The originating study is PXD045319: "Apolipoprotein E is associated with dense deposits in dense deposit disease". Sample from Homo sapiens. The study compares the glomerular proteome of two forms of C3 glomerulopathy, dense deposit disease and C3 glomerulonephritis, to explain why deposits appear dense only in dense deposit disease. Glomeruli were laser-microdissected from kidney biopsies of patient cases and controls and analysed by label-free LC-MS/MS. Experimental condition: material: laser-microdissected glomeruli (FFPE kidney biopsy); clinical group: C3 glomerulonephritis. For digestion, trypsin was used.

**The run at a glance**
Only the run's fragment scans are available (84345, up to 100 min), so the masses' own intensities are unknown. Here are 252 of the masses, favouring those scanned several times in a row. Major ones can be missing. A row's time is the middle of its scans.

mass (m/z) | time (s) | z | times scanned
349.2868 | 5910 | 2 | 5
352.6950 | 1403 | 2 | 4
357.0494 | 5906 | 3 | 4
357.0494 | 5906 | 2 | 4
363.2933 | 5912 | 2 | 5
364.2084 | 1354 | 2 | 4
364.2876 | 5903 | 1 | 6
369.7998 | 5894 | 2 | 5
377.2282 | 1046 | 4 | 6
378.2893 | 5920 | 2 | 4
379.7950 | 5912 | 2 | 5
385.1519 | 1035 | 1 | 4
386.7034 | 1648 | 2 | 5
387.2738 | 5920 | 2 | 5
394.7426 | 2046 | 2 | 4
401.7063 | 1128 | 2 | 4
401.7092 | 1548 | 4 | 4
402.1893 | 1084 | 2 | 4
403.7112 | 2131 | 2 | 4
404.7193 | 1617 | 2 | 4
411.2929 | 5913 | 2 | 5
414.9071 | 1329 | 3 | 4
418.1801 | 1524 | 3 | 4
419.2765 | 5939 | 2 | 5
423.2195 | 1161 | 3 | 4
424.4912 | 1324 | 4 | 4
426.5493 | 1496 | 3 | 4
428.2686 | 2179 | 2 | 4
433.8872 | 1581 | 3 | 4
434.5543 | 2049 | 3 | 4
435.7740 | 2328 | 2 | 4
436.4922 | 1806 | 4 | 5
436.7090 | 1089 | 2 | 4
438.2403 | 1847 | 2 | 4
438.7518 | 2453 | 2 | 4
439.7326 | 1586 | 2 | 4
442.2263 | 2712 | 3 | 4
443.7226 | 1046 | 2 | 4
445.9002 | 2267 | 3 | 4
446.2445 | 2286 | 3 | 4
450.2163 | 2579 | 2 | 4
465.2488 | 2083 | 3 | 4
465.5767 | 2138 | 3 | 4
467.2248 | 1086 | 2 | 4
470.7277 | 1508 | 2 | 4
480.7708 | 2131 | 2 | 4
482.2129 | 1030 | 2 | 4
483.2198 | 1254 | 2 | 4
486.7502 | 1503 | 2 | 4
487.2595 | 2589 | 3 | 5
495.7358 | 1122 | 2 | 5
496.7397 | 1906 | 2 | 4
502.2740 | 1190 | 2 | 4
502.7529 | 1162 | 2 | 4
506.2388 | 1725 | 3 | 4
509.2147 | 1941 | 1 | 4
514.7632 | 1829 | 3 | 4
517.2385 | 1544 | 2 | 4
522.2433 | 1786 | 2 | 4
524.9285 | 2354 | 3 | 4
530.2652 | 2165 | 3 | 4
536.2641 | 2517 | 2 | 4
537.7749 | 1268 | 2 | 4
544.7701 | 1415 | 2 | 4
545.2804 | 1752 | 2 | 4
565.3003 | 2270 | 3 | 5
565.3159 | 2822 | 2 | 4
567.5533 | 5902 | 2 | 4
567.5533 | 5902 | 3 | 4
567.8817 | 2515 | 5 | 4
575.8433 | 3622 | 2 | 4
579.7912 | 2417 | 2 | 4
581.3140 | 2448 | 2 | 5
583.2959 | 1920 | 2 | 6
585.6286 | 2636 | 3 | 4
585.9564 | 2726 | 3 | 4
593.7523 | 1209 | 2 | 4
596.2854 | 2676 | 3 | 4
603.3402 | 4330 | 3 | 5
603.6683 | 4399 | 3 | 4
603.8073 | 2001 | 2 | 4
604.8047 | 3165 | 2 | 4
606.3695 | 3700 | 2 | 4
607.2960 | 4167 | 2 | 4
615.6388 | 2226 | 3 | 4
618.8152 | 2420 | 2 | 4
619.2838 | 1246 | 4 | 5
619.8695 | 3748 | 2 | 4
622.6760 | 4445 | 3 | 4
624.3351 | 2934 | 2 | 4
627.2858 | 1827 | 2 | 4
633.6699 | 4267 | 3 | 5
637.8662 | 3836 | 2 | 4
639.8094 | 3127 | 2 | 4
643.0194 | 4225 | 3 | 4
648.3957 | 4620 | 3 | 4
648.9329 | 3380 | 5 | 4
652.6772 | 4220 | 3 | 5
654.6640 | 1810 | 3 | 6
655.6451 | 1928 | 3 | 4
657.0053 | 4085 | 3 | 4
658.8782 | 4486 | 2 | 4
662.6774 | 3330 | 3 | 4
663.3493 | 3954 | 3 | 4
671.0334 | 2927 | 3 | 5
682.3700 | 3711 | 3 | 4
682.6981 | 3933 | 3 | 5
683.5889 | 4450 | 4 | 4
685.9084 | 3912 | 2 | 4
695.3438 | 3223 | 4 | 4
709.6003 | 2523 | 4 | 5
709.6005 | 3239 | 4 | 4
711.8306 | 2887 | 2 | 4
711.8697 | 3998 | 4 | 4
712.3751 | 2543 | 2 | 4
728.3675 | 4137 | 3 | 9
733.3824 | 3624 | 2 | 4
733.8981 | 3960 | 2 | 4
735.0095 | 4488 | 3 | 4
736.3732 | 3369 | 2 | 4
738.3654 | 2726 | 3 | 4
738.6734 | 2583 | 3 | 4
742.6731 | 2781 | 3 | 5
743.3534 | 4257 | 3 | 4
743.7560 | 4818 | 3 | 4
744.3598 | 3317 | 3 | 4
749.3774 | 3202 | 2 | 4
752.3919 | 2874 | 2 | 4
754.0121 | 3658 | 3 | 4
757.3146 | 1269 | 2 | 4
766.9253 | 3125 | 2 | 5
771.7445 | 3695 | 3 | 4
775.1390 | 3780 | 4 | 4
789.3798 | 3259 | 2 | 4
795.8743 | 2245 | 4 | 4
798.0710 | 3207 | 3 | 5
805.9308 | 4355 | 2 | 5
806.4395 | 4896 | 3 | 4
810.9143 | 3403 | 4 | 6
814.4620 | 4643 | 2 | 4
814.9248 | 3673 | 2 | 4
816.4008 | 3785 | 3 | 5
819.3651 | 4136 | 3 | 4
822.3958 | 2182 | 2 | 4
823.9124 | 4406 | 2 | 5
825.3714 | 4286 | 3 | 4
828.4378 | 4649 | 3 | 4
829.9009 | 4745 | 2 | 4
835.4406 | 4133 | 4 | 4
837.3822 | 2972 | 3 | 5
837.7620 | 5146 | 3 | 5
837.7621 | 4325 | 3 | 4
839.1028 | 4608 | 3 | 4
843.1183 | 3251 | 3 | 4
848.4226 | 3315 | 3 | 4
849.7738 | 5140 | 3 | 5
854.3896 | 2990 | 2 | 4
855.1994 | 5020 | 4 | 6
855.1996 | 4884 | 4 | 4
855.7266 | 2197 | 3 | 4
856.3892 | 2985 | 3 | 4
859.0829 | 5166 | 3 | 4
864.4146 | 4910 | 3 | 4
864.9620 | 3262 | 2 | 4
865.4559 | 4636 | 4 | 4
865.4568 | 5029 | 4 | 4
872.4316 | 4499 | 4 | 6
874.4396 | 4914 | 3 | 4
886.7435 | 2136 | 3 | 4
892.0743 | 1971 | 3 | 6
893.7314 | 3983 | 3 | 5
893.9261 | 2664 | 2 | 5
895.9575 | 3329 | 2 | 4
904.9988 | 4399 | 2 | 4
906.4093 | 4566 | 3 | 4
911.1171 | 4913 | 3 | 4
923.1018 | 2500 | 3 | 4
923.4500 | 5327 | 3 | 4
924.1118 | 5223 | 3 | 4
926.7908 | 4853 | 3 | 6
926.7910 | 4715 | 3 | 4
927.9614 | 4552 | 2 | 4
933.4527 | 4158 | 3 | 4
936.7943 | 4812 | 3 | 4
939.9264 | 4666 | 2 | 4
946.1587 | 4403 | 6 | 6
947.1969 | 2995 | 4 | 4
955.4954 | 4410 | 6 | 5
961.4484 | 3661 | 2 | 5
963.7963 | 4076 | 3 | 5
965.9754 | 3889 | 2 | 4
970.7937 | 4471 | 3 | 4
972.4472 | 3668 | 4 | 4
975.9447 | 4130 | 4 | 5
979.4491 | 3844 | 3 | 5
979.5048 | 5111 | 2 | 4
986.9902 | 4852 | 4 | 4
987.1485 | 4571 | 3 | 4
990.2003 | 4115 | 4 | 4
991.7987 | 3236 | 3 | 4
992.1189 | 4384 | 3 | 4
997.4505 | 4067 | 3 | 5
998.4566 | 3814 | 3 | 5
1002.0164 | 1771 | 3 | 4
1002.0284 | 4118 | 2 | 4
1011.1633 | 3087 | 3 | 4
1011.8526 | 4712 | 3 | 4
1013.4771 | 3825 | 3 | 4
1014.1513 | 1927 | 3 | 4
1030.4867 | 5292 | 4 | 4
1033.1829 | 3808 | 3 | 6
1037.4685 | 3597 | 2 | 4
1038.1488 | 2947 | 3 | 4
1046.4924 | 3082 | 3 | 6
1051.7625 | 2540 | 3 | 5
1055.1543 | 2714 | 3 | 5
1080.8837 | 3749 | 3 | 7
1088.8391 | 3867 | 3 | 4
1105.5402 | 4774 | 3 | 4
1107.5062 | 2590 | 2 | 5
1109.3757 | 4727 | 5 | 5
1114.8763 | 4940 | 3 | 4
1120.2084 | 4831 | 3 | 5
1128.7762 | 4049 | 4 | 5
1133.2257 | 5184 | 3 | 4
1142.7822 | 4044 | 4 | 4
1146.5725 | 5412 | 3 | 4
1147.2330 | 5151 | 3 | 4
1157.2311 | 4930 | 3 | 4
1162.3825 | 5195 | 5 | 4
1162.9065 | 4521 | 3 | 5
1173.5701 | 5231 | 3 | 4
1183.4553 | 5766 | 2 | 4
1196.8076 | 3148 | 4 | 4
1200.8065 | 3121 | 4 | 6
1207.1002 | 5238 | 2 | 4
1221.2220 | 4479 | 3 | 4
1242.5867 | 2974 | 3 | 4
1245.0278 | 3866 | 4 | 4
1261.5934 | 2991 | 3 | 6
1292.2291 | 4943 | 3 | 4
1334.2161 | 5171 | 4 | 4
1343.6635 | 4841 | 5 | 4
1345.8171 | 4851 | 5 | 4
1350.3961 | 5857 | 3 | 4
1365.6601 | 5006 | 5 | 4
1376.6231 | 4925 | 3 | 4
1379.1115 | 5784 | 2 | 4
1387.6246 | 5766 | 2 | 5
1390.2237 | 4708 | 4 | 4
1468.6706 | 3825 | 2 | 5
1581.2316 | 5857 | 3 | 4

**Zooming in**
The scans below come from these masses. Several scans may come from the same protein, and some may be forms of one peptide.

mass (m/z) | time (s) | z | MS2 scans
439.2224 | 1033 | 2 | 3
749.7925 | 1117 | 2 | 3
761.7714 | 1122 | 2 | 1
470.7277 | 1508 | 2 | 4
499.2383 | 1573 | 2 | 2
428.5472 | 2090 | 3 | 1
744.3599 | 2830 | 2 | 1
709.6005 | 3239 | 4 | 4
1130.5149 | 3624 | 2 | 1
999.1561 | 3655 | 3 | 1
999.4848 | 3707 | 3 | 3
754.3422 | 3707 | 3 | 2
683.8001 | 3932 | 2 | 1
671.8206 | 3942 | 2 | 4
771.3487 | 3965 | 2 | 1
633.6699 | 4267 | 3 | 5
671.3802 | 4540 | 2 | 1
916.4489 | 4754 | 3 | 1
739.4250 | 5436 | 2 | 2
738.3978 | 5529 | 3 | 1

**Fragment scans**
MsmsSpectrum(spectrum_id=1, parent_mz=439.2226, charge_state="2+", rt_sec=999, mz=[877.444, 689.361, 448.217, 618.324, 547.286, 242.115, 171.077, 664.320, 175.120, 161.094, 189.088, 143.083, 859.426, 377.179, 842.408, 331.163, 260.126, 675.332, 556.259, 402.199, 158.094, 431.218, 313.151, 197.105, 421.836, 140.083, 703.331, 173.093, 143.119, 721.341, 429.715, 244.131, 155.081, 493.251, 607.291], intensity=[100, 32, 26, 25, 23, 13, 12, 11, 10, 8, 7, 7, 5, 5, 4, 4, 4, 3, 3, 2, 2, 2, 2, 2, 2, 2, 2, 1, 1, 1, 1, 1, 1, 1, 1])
Assignments: 143.083 [AA internal], 155.081 [TA-H2O internal], 158.094 [y1-NH3], 161.094 [a2], 171.077 [b2-H2O], 173.093 [TA internal], 175.120 [y1], 189.088 [b2], 242.115 [b3-H2O], 244.131 [TAA internal], 260.126 [b3], 313.151 [b4-H2O], 331.163 [b4], 377.179 [y3], 448.217 [y4], 547.286 [y5], 618.324 [y6], 675.332 [a8], 689.361 [y7], 703.331 [b8], 877.444 [prec]
Possible sequences:
1. STAAVASDR: 0.99
Protein: Tubulointerstitial nephritis antigen-like (TINAGL1, Q9GZM7)

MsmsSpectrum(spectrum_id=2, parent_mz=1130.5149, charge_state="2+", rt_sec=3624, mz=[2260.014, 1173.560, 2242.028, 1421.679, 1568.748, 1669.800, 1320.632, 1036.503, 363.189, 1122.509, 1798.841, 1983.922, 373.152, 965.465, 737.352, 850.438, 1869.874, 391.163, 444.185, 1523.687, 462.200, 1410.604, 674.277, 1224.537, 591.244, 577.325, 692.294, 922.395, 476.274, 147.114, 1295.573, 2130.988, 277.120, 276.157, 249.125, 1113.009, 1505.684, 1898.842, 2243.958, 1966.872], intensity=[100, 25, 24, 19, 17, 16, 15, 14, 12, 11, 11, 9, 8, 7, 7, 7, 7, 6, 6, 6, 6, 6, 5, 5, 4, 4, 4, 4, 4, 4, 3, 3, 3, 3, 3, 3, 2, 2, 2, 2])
Assignments: 147.114 [y1], 249.125 [a2], 276.157 [y2], 277.120 [b2], 363.189 [y3], 373.152 [b3-H2O], 391.163 [b3], 444.185 [b4-H2O], 462.200 [b4], 476.274 [y4], 577.325 [y5], 591.244 [b5], 674.277 [b6-H2O], 692.294 [b6], 737.352 [y6], 850.438 [y7], 922.395 [b8-H2O], 965.465 [y8], 1036.503 [y9], 1173.560 [y10], 1224.537 [b10], 1295.573 [b11], 1320.632 [y11], 1410.604 [b12], 1421.679 [y12], 1505.684 [b13-H2O], 1523.687 [b13], 1568.748 [y13], 1669.800 [y14], 1798.841 [y15], 1869.874 [y16], 1966.872 [b17-H2O], 1983.922 [y17], 2130.988 [y18]
Possible sequences:
1. EFNAETFTFHADIC(+57.02)TLSEK: 0.99
Protein: Albumin (ALB, P02768)

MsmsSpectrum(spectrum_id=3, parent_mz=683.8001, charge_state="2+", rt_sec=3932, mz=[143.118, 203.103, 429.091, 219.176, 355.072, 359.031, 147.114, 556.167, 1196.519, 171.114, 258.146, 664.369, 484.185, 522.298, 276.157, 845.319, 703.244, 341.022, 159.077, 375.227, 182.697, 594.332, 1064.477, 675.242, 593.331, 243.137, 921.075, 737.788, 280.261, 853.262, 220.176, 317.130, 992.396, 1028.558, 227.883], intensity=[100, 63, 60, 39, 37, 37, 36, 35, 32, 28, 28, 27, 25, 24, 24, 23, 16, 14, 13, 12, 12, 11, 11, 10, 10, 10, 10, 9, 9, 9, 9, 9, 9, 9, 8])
Assignments: 143.118 [a2], 147.114 [y1], 171.114 [b2], 258.146 [y2-H2O], 276.157 [y2], 375.227 [y3], 522.298 [y4], 556.167 [b5], 593.331 [y5], 664.369 [y6], 675.242 [a6], 703.244 [b6], 845.319 [b8], 992.396 [b9], 1196.519 [y10]
Possible sequences:
1. AVMDDFAAFVEK, carrying an aluminium ion in place of three protons (+23.958 Da) at an undetermined site: 0.90
Protein: Albumin (ALB, P02768)

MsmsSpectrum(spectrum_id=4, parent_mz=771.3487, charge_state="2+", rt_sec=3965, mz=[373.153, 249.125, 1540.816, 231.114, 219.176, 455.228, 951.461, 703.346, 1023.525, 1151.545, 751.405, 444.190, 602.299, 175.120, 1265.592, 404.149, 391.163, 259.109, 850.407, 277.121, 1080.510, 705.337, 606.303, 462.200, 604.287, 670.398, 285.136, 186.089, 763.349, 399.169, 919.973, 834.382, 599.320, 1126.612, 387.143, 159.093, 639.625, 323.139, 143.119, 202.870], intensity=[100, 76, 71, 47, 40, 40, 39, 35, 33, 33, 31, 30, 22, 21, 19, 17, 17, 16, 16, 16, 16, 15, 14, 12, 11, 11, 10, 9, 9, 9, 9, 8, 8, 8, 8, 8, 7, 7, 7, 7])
Against scan 2, the neutral mass is about 718.33 Da lighter. The peaks in common include scan 2's b2, b3 and b4. Moved by the same mass: scan 2's y10 to 455.228 (y4 here), y11 to 602.299 (y5 here), y12 to 703.346 (y6 here), y13 to 850.407 (y7 here), y14 to 951.461 (y8 here).
Assignments: 186.089 [NA internal], 249.125 [a2], 259.109 [b2-H2O], 277.121 [b2], 285.136 [FH internal], 373.153 [b3-H2O], 391.163 [b3], 444.190 [b4-H2O], 455.228 [y4], 462.200 [b4], 602.299 [y5], 703.346 [y6], 850.407 [y7], 951.461 [y8], 1080.510 [y9], 1151.545 [y10], 1265.592 [y11]
Possible sequences:
1. EFNAETFTFHADI: 0.99
Protein: Albumin (ALB, P02768)

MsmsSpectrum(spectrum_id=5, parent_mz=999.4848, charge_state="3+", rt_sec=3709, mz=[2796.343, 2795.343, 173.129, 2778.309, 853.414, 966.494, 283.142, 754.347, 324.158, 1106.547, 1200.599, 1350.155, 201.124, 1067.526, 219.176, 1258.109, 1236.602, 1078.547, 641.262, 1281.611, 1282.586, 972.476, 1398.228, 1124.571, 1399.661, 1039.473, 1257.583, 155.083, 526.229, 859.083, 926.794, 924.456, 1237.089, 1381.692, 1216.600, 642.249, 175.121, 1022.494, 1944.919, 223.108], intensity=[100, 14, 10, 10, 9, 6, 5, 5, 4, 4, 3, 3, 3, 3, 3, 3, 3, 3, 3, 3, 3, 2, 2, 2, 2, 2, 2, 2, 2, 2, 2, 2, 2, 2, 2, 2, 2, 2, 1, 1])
Assignments: 155.083 [PG internal], 173.129 [a2], 201.124 [b2], 223.108 [y2], 283.142 [PGQ internal], 324.158 [y3], 526.229 [PGQNE internal], 972.476 [y17++], 1039.473 [y9], 1078.547 [y19++], 1200.599 [y21++], 1257.583 [y22++], 1282.586 [y11], 1350.155 [y24++], 2778.309 [y25-H2O], 2796.343 [y25]
Possible sequences:
1. SLPGQNEDLVLTGYQVDKN(+0.98)KDDELTGF: 0.80
2. another sequence or form: 0.20
Protein: Cystatin-A (CSTA, P01040), if the peptide is right

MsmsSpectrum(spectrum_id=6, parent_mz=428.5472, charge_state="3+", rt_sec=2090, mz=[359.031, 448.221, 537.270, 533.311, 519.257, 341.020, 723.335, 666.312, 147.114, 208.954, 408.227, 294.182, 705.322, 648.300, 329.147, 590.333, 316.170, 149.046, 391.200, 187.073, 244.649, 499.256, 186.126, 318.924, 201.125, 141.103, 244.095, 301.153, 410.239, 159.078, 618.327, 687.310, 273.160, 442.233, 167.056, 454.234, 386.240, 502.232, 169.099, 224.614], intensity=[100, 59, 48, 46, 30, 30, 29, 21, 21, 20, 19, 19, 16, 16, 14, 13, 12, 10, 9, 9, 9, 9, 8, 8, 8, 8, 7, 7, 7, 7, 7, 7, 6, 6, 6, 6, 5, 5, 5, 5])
Assignments: 147.114 [y1], 159.078 [GE-CO internal], 187.073 [GE internal], 224.614 [b3++], 244.095 [EN internal], 294.182 [y2], 301.153 [b5-NH3++], 316.170 [b2-NH3], 391.200 [y3-NH3], 408.227 [y3], 448.221 [b3], 519.257 [y4-H2O], 537.270 [y4], 590.333 [a5], 618.327 [b5], 648.300 [y5-H2O], 666.312 [y5], 705.322 [y6-H2O], 723.335 [y6]
Possible sequences:
1. (+57.02)-FKDLGEENFK: 0.75
2. another sequence or form: 0.25
Protein: Albumin (ALB, P02768), if the peptide is right

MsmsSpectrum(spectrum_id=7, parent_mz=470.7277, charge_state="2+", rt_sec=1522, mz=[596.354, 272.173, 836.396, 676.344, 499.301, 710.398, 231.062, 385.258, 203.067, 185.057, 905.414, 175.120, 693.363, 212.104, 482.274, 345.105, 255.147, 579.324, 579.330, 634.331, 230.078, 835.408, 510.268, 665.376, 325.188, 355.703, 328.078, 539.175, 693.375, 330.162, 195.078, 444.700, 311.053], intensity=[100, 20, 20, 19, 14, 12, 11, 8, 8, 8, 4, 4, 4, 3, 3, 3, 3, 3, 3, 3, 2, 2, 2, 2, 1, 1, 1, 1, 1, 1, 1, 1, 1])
Assignments: 175.120 [y1], 203.067 [a2], 212.104 [NP internal], 230.078 [DN internal], 231.062 [b2], 255.147 [y2-NH3], 272.173 [y2], 325.188 [PNL internal], 328.078 [b3-NH3], 345.105 [b3], 355.703 [y6++], 385.258 [y3], 482.274 [y4-NH3], 499.301 [y4], 539.175 [b5-NH3], 579.324 [y5-NH3], 596.354 [y5], 710.398 [y6]
Possible sequences:
1. DDNPNLPR: 0.99
Protein: Albumin (ALB, P02768)

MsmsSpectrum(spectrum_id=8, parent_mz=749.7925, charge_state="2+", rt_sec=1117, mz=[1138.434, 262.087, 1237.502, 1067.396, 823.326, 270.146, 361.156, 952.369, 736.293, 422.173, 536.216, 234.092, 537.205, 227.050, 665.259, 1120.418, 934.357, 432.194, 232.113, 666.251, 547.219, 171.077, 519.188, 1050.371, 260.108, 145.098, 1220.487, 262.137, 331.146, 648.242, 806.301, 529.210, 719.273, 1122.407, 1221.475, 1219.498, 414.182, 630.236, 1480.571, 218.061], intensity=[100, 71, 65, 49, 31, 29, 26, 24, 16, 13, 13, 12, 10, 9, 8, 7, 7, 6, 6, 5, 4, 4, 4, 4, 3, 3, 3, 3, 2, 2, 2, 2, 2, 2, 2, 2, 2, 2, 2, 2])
Assignments: 232.113 [C(+57.02)V-CO internal], 234.092 [a2], 260.108 [C(+57.02)V internal], 262.087 [b2], 262.137 [y2], 331.146 [C(+57.02)VA internal], 361.156 [b3], 414.182 [b4-H2O], 422.173 [y3], 432.194 [b4], 519.188 [y4-NH3], 529.210 [b5-H2O], 536.216 [y4], 547.219 [b5], 665.259 [y5], 719.273 [y6-NH3], 736.293 [y6], 806.301 [y7-NH3], 823.326 [y7], 934.357 [y8-H2O], 952.369 [y8], 1050.371 [y9-NH3], 1067.396 [y9], 1120.418 [y10-H2O], 1138.434 [y10], 1219.498 [y11-H2O], 1220.487 [y11-NH3], 1237.502 [y11]
Possible sequences:
1. TC(+57.02)VADESAENC(+57.02)DK: 0.99
Protein: Albumin (ALB, P02768)

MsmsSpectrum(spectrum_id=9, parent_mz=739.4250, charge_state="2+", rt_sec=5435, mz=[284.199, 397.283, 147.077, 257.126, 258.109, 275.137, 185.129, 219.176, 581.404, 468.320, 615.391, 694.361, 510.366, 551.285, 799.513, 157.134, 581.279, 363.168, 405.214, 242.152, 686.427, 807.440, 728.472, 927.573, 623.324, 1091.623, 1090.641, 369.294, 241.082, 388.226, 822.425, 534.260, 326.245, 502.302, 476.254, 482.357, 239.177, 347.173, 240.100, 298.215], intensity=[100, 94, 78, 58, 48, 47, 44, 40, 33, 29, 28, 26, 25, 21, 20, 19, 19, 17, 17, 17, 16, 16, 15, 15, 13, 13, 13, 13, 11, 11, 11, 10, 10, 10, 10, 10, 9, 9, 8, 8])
Assignments: 147.077 [y1], 157.134 [a2], 185.129 [b2], 242.152 [LQ internal], 257.126 [y2-H2O], 258.109 [y2-NH3], 275.137 [y2], 284.199 [b3], 298.215 [LIA internal], 326.245 [LVL internal], 347.173 [FAQ internal], 363.168 [AQY internal], 388.226 [y3], 397.283 [b4], 405.214 [QYL internal], 476.254 [AQYL internal], 510.366 [b5], 534.260 [y4-NH3], 551.285 [y4], 581.404 [b6], 728.472 [b7], 799.513 [b8], 927.573 [b9], 1090.641 [b10]
Possible sequences:
1. ALVLIAFAQYLQQ: 0.99
Protein: Albumin (ALB, P02768)

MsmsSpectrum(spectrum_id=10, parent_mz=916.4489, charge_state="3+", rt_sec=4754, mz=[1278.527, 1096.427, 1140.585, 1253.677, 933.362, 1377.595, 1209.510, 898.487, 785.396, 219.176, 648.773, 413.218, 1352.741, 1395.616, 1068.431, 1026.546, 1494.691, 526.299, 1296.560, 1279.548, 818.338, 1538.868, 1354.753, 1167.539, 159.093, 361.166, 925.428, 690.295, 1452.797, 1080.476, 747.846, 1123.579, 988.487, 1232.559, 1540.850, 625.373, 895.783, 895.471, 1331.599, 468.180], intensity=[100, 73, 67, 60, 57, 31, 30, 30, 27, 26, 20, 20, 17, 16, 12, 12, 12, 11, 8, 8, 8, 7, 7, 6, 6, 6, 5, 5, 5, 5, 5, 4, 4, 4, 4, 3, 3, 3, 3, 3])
Assignments: 361.166 [b2], 413.218 [y3], 526.299 [y4], 625.373 [y5], 648.773 [b10++], 747.846 [b12++], 785.396 [y6], 818.338 [b6], 898.487 [y7], 925.428 [b15++], 933.362 [b7], 1026.546 [y8], 1068.431 [a8], 1096.427 [b8], 1123.579 [y9-NH3], 1140.585 [y9], 1209.510 [b9], 1253.677 [y10], 1278.527 [b10-H2O], 1296.560 [b10], 1352.741 [y11], 1377.595 [b11-H2O], 1395.616 [b11], 1494.691 [b12], 1538.868 [y13]
Possible sequences:
1. (+57.02)-RM(+15.99)PC(+57.02)AEDYLSVVLNQLC(+57.02)VLHEK: 0.70
2. another sequence or form: 0.30
Protein: Albumin (ALB, P02768), if the peptide is right

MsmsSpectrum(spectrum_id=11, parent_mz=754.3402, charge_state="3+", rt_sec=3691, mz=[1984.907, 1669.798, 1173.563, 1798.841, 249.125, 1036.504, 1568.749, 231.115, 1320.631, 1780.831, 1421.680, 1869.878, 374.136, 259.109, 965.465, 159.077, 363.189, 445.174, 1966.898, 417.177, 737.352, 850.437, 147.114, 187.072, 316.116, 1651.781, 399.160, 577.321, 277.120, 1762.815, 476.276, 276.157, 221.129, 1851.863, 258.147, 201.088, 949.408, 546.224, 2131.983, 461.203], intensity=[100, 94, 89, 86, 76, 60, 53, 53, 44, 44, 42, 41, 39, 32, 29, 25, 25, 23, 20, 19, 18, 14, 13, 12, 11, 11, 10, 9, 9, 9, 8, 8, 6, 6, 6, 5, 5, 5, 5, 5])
Relative to scan 2, the neutral mass is about 0.98 Da heavier. Recurring here: scan 2's y9, y10, y11, y12, y13, y14, y15 and y16. Shifted by that mass: that scan's y17 to 1984.907, y18 to 2131.983.
Assignments: 147.114 [y1], 159.077 [N(+0.98)A-CO internal], 187.072 [N(+0.98)A internal], 201.088 [AE internal], 249.125 [a2], 258.147 [y2-H2O], 259.109 [b2-H2O], 276.157 [y2], 277.120 [b2], 316.116 [N(+0.98)AE internal], 363.189 [y3], 374.136 [b3-H2O], 445.174 [b4-H2O], 476.276 [y4], 577.321 [y5], 737.352 [y6], 850.437 [y7], 965.465 [y8], 1036.504 [y9], 1173.563 [y10], 1320.631 [y11], 1421.680 [y12], 1568.749 [y13], 1651.781 [y14-H2O], 1669.798 [y14], 1780.831 [y15-H2O], 1798.841 [y15], 1851.863 [y16-H2O], 1869.878 [y16], 1966.898 [y17-H2O], 1984.907 [y17], 2131.983 [y18]
Possible sequences:
1. EFN(+0.98)AETFTFHADIC(+57.02)TLSEK: 0.99
Protein: Albumin (ALB, P02768)

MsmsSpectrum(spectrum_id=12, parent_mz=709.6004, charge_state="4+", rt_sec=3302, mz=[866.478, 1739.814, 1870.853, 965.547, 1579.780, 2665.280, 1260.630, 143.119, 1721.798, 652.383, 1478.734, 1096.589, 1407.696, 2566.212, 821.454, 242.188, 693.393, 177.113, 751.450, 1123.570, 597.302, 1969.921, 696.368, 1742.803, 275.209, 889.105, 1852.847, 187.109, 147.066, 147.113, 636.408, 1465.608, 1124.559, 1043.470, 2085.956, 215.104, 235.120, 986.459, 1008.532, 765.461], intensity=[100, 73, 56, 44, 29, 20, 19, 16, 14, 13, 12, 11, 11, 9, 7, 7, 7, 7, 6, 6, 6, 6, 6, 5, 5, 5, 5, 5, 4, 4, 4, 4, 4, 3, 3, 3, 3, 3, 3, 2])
Assignments: 143.119 [a1], 147.113 [y1], 187.109 [VD-CO internal], 215.104 [VD internal], 242.188 [a2], 275.209 [y2], 636.408 [y5], 652.383 [b5], 751.450 [b6], 765.461 [y6], 866.478 [b7], 889.105 [y22+++], 965.547 [b8], 1008.532 [y8], 1096.589 [b9], 1123.570 [y9], 1260.630 [y10], 1407.696 [y11], 1478.734 [y12], 1579.780 [y13], 1721.798 [y14-H2O], 1739.814 [y14], 1852.847 [y15-H2O], 1870.853 [y15], 1969.921 [y16], 2566.212 [y21], 2665.280 [y22]
Possible sequences:
1. (+57.02)-LVRPEVDVMC(+57.02)TAFHDNEETFLKK: 0.80
2. another sequence or form: 0.20
Protein: Albumin (ALB, P02768), if the peptide is right

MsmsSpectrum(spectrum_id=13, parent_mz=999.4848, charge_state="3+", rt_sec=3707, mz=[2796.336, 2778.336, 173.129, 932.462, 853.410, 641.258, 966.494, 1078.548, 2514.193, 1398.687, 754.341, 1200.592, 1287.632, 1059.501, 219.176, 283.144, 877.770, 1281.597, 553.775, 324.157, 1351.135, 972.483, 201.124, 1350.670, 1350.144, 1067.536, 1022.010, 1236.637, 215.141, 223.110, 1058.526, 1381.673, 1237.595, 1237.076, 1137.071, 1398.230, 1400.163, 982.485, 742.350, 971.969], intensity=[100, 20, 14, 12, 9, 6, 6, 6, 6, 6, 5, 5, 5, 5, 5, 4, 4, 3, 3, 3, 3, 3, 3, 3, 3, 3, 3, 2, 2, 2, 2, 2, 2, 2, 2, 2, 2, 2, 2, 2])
Assignments: 173.129 [a2], 201.124 [b2], 215.141 [LT internal], 223.110 [y2], 283.144 [PGQ internal], 324.157 [y3], 641.258 [PGQNED internal], 972.483 [y17++], 1022.010 [y18++], 1078.548 [y19++], 1200.592 [y21++], 1350.144 [y24++], 1381.673 [y12], 1398.687 [y25++], 2514.193 [y22], 2778.336 [y25-H2O], 2796.336 [y25]
Possible sequences:
1. SLPGQNEDLVLTGYQVDKN(+0.98)KDDELTGF: 0.40
2. SLPGQNEDLVLTGYQ(+0.98)VDKNKDDELTGF: 0.40
3. another sequence or form: 0.20
Too few site-determining ions to place the modification firmly.
Protein: Cystatin-A (CSTA, P01040), if the peptide is right

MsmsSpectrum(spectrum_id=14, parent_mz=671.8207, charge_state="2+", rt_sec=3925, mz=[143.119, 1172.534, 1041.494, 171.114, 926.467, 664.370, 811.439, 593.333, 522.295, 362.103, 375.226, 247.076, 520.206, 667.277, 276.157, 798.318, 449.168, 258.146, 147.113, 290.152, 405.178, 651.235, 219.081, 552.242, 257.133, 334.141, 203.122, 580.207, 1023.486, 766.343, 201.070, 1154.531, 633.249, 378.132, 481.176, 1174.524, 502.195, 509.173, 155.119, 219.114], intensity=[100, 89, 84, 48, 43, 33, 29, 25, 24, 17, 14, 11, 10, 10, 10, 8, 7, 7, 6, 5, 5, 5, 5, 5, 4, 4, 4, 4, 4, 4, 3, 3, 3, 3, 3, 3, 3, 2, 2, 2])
Relative to scan 3, the neutral mass is about 23.96 Da lighter. Recurring here: scan 3's b2, y1, y2, y3, y4, y5 and y6.
Assignments: 143.119 [a2], 147.113 [y1], 171.114 [b2], 219.081 [MD-CO internal], 219.114 [FA internal], 247.076 [MD internal], 258.146 [y2-H2O], 276.157 [y2], 290.152 [FAA internal], 334.141 [DFA internal], 362.103 [MDD internal], 375.226 [y3], 378.132 [DDF internal], 405.178 [DFAA internal], 449.168 [DDFA internal], 509.173 [MDDF internal], 522.295 [y4], 593.333 [y5], 664.370 [y6], 811.439 [y7], 926.467 [y8], 1023.486 [y9-H2O], 1041.494 [y9], 1154.531 [y10-H2O], 1172.534 [y10]
Possible sequences:
1. AVMDDFAAFVEK: 0.99
Protein: Albumin (ALB, P02768)

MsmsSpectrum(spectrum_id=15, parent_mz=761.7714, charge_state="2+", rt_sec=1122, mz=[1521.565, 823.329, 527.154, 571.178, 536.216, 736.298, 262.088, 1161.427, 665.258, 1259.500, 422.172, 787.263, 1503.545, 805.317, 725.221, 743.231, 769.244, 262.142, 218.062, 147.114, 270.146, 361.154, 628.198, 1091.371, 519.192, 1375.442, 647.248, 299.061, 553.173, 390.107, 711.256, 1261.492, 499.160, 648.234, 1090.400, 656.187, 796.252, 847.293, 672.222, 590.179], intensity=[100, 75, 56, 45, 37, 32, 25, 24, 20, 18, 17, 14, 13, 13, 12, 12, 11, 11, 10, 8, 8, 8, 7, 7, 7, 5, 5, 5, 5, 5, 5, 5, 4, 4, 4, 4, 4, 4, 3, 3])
Compared with scan 8, the neutral mass is about 23.96 Da heavier. The peaks in common include scan 8's b2, b3, y2, y3, y4, y5, y6 and y7. Moved by the same mass: that scan's b5 to 571.178, y9 to 1091.371.
Assignments: 147.114 [y1], 262.088 [b2], 262.142 [y2], 361.154 [b3], 390.107 [NC(+57.02)D internal], 422.172 [y3], 519.192 [y4-NH3], 536.216 [y4], 553.173 [b5-H2O], 571.178 [b5], 647.248 [y5-H2O], 648.234 [y5-NH3], 665.258 [y5], 711.256 [y12++], 736.298 [y6], 769.244 [b7-H2O], 787.263 [b7], 805.317 [y7-H2O], 823.329 [y7], 1091.371 [y9]
Possible sequences:
1. TC(+57.02)VADESAENC(+57.02)DK and an aluminium ion in place of three protons (+23.958 Da), position not fixed by the fragments: 0.90
Protein: Albumin (ALB, P02768)

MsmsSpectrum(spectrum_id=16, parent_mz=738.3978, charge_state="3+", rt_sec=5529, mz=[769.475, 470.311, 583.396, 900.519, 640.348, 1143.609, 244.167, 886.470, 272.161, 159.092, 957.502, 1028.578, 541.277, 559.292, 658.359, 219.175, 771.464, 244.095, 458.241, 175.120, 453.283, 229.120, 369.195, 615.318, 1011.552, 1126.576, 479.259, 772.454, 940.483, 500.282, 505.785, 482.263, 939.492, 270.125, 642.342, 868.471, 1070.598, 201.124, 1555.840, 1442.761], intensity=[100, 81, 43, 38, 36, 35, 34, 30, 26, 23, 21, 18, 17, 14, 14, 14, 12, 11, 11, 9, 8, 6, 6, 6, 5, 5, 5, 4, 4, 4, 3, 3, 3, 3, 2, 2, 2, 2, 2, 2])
Assignments: 159.092 [imm. W], 175.120 [y1], 201.124 [TV internal], 229.120 [LD internal], 244.095 [DQ internal], 244.167 [a2], 272.161 [b2], 453.283 [y4-NH3], 458.241 [b3], 470.311 [y4], 541.277 [b4-H2O], 559.292 [b4], 583.396 [y5], 640.348 [b5-H2O], 658.359 [b5], 769.475 [y6], 886.470 [b7], 900.519 [y7], 939.492 [b8-H2O], 957.502 [b8], 1011.552 [y8-NH3], 1028.578 [y8], 1070.598 [b9], 1126.576 [y9-NH3], 1143.609 [y9], 1442.761 [y12], 1555.840 [y13]
Possible sequences:
1. (+57.02)-TLWTVLDAIDQMWLPVVR: 0.55
2. another sequence or form: 0.45
Protein: Phosphoglycerate mutase 1 (PGAM1, P18669) (or a close relative), if the peptide is right

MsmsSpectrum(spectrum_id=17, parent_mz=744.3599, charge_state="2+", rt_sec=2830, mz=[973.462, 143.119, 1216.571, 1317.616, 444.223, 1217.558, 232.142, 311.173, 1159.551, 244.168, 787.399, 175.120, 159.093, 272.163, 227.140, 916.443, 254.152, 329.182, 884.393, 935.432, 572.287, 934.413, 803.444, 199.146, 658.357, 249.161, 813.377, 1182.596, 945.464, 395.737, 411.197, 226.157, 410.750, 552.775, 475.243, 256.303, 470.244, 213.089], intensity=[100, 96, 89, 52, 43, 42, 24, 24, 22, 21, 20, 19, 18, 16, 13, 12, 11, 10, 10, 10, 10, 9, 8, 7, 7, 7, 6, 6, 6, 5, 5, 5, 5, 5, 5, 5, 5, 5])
Assignments: 143.119 [a1], 159.093 [imm. W], 175.120 [y1], 213.089 [PD internal], 232.142 [y2], 244.168 [a2], 254.152 [b2-H2O], 272.163 [b2], 311.173 [b3-H2O], 329.182 [b3], 444.223 [y4], 572.287 [b5], 658.357 [y6], 787.399 [y7], 916.443 [y8], 973.462 [y9], 1159.551 [y10], 1216.571 [y11], 1317.616 [y12]
Possible sequences:
1. (+57.02)-ITGWGEETLPDGR: 0.75
2. another sequence or form: 0.25
Protein: Tubulointerstitial nephritis antigen-like (TINAGL1, Q9GZM7), if the peptide is right

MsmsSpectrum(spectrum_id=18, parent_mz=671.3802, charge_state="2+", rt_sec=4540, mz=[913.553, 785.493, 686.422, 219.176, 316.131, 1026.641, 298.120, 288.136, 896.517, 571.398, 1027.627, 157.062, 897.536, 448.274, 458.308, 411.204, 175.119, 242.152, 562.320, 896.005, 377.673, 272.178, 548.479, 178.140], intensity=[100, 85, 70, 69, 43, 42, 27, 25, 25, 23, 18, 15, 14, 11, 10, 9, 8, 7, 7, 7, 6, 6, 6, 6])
Assignments: 175.119 [y1], 242.152 [IQ internal], 288.136 [a2], 298.120 [b2-H2O], 316.131 [b2], 411.204 [b3-H2O], 448.274 [y8-H2O++], 458.308 [y4], 571.398 [y5], 686.422 [y6], 785.493 [y7], 896.517 [y8-NH3], 913.553 [y8], 1026.641 [y9]
Possible sequences:
1. EWIQVDLGLLR: 0.99
Protein: Neuropilin-1 (NRP1, O14786)

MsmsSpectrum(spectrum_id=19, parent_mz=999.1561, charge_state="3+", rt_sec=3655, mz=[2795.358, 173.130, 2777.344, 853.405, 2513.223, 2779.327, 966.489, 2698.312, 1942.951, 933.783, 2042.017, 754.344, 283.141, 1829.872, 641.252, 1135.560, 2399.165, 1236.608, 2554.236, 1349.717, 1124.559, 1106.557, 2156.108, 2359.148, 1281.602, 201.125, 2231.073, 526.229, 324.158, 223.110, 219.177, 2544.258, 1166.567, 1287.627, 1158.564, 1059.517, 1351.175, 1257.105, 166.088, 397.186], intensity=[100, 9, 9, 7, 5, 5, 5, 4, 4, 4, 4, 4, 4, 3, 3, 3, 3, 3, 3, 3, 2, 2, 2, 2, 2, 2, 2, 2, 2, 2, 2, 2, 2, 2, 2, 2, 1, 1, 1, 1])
Assignments: 166.088 [y1], 173.130 [a2], 201.125 [b2], 223.110 [y2], 283.141 [PGQ internal], 324.158 [y3], 397.186 [PGQN internal], 526.229 [PGQNE internal], 641.252 [PGQNED internal], 1135.560 [y20++], 1166.567 [y10], 1257.105 [y22++], 1281.602 [y11], 1829.872 [b17], 1942.951 [y17], 2042.017 [y18], 2399.165 [y21], 2513.223 [y22], 2698.312 [y24], 2777.344 [y25-H2O], 2795.358 [y25]
Possible sequences:
1. SLPGQNEDLVLTGYQVDKNKDDELTGF: 0.90
Protein: Cystatin-A (CSTA, P01040)

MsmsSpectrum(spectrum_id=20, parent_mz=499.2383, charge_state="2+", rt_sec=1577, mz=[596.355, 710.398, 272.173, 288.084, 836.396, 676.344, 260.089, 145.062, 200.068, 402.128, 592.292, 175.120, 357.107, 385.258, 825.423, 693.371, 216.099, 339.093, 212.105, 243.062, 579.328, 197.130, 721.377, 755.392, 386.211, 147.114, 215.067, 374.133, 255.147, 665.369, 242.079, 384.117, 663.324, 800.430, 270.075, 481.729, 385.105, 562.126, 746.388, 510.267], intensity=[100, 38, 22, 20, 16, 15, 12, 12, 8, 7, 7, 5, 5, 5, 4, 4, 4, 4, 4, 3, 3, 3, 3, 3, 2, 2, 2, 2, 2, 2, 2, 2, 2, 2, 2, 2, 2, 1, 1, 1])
Against scan 7, the neutral mass is about 57.02 Da heavier. Shared peaks include that scan's y1, y2, y3, y5 and y6. Moved by the same mass: scan 7's b2 to 288.084, b3 to 402.128.
Assignments: 145.062 [a1], 175.120 [y1], 212.105 [NP internal], 255.147 [y2-NH3], 260.089 [a2], 270.075 [b2-H2O], 272.173 [y2], 288.084 [b2], 374.133 [a3], 384.117 [b3-H2O], 385.105 [b3-NH3], 385.258 [y3], 402.128 [b3], 579.328 [y5-NH3], 596.355 [y5], 693.371 [y6-NH3], 710.398 [y6], 825.423 [y7]
Possible sequences:
1. (+57.02)-DDNPNLPR: 0.85
2. D(+57.02)DNPNLPR: 0.05
Too few site-determining ions to place the modification firmly.
Protein: Albumin (ALB, P02768)

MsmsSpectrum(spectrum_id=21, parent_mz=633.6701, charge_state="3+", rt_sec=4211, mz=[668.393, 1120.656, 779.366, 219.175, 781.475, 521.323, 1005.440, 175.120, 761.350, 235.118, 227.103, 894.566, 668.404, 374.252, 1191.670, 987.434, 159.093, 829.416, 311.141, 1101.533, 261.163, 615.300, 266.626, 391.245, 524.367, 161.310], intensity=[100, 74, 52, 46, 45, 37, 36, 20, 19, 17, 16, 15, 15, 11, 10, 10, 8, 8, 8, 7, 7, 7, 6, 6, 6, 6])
Assignments: 175.120 [y1], 227.103 [PE internal], 235.118 [b2], 261.163 [y4++], 311.141 [YF internal], 374.252 [y3], 391.245 [y6++], 521.323 [y4], 668.393 [y5], 761.350 [b6-H2O], 779.366 [b6], 781.475 [y6], 894.566 [y7], 987.434 [b8-H2O], 1005.440 [b8], 1120.656 [y9], 1191.670 [y10]
Possible sequences:
1. HPYFYAPELLFFAKR: 0.99
Protein: Albumin (ALB, P02768)

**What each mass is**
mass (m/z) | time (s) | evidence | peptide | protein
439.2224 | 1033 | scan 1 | STAAVASDR | TINAGL1
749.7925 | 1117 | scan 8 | TC(+57.02)VADESAENC(+57.02)DK | ALB
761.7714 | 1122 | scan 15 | TC(+57.02)VADESAENC(+57.02)DK with an aluminium ion in place of three protons (+23.958 Da); the site is not settled | ALB
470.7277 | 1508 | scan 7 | DDNPNLPR | ALB
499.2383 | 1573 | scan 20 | (+57.02)-DDNPNLPR (site uncertain) | ALB
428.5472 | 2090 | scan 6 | (+57.02)-FKDLGEENFK (uncertain) | ALB, if the peptide is right
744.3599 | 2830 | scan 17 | (+57.02)-ITGWGEETLPDGR (uncertain) | TINAGL1, if the peptide is right
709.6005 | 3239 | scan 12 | (+57.02)-LVRPEVDVMC(+57.02)TAFHDNEETFLKK (uncertain) | ALB, if the peptide is right
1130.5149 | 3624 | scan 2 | EFNAETFTFHADIC(+57.02)TLSEK | ALB
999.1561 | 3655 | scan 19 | SLPGQNEDLVLTGYQVDKNKDDELTGF | CSTA
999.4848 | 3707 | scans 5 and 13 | SLPGQNEDLVLTGYQVDKN(+0.98)KDDELTGF (uncertain) | CSTA, if the peptide is right
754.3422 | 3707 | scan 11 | EFN(+0.98)AETFTFHADIC(+57.02)TLSEK | ALB
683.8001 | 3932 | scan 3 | AVMDDFAAFVEK with an aluminium ion in place of three protons (+23.958 Da) (unlocalised) | ALB
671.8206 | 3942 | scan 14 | AVMDDFAAFVEK | ALB
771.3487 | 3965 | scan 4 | EFNAETFTFHADI | ALB
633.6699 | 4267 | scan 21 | HPYFYAPELLFFAKR | ALB
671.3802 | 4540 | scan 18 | EWIQVDLGLLR | NRP1
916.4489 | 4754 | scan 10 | (+57.02)-RM(+15.99)PC(+57.02)AEDYLSVVLNQLC(+57.02)VLHEK (uncertain) | ALB, if the peptide is right
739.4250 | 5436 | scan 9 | ALVLIAFAQYLQQ | ALB
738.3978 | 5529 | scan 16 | (+57.02)-TLWTVLDAIDQMWLPVVR (uncertain) | PGAM1 (or a close relative), if the peptide is right

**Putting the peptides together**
- Scans 2, 3, 4, 7, 8, 9, 11, 14, 15, 20 and 21: 7 peptides of Albumin (ALB, P02768). These scans cover residues 45-57, 76-88, 131-138, 170-184, 525-543 and 570-581 of its 609 residues. Scans 6, 10 and 12 may belong here too.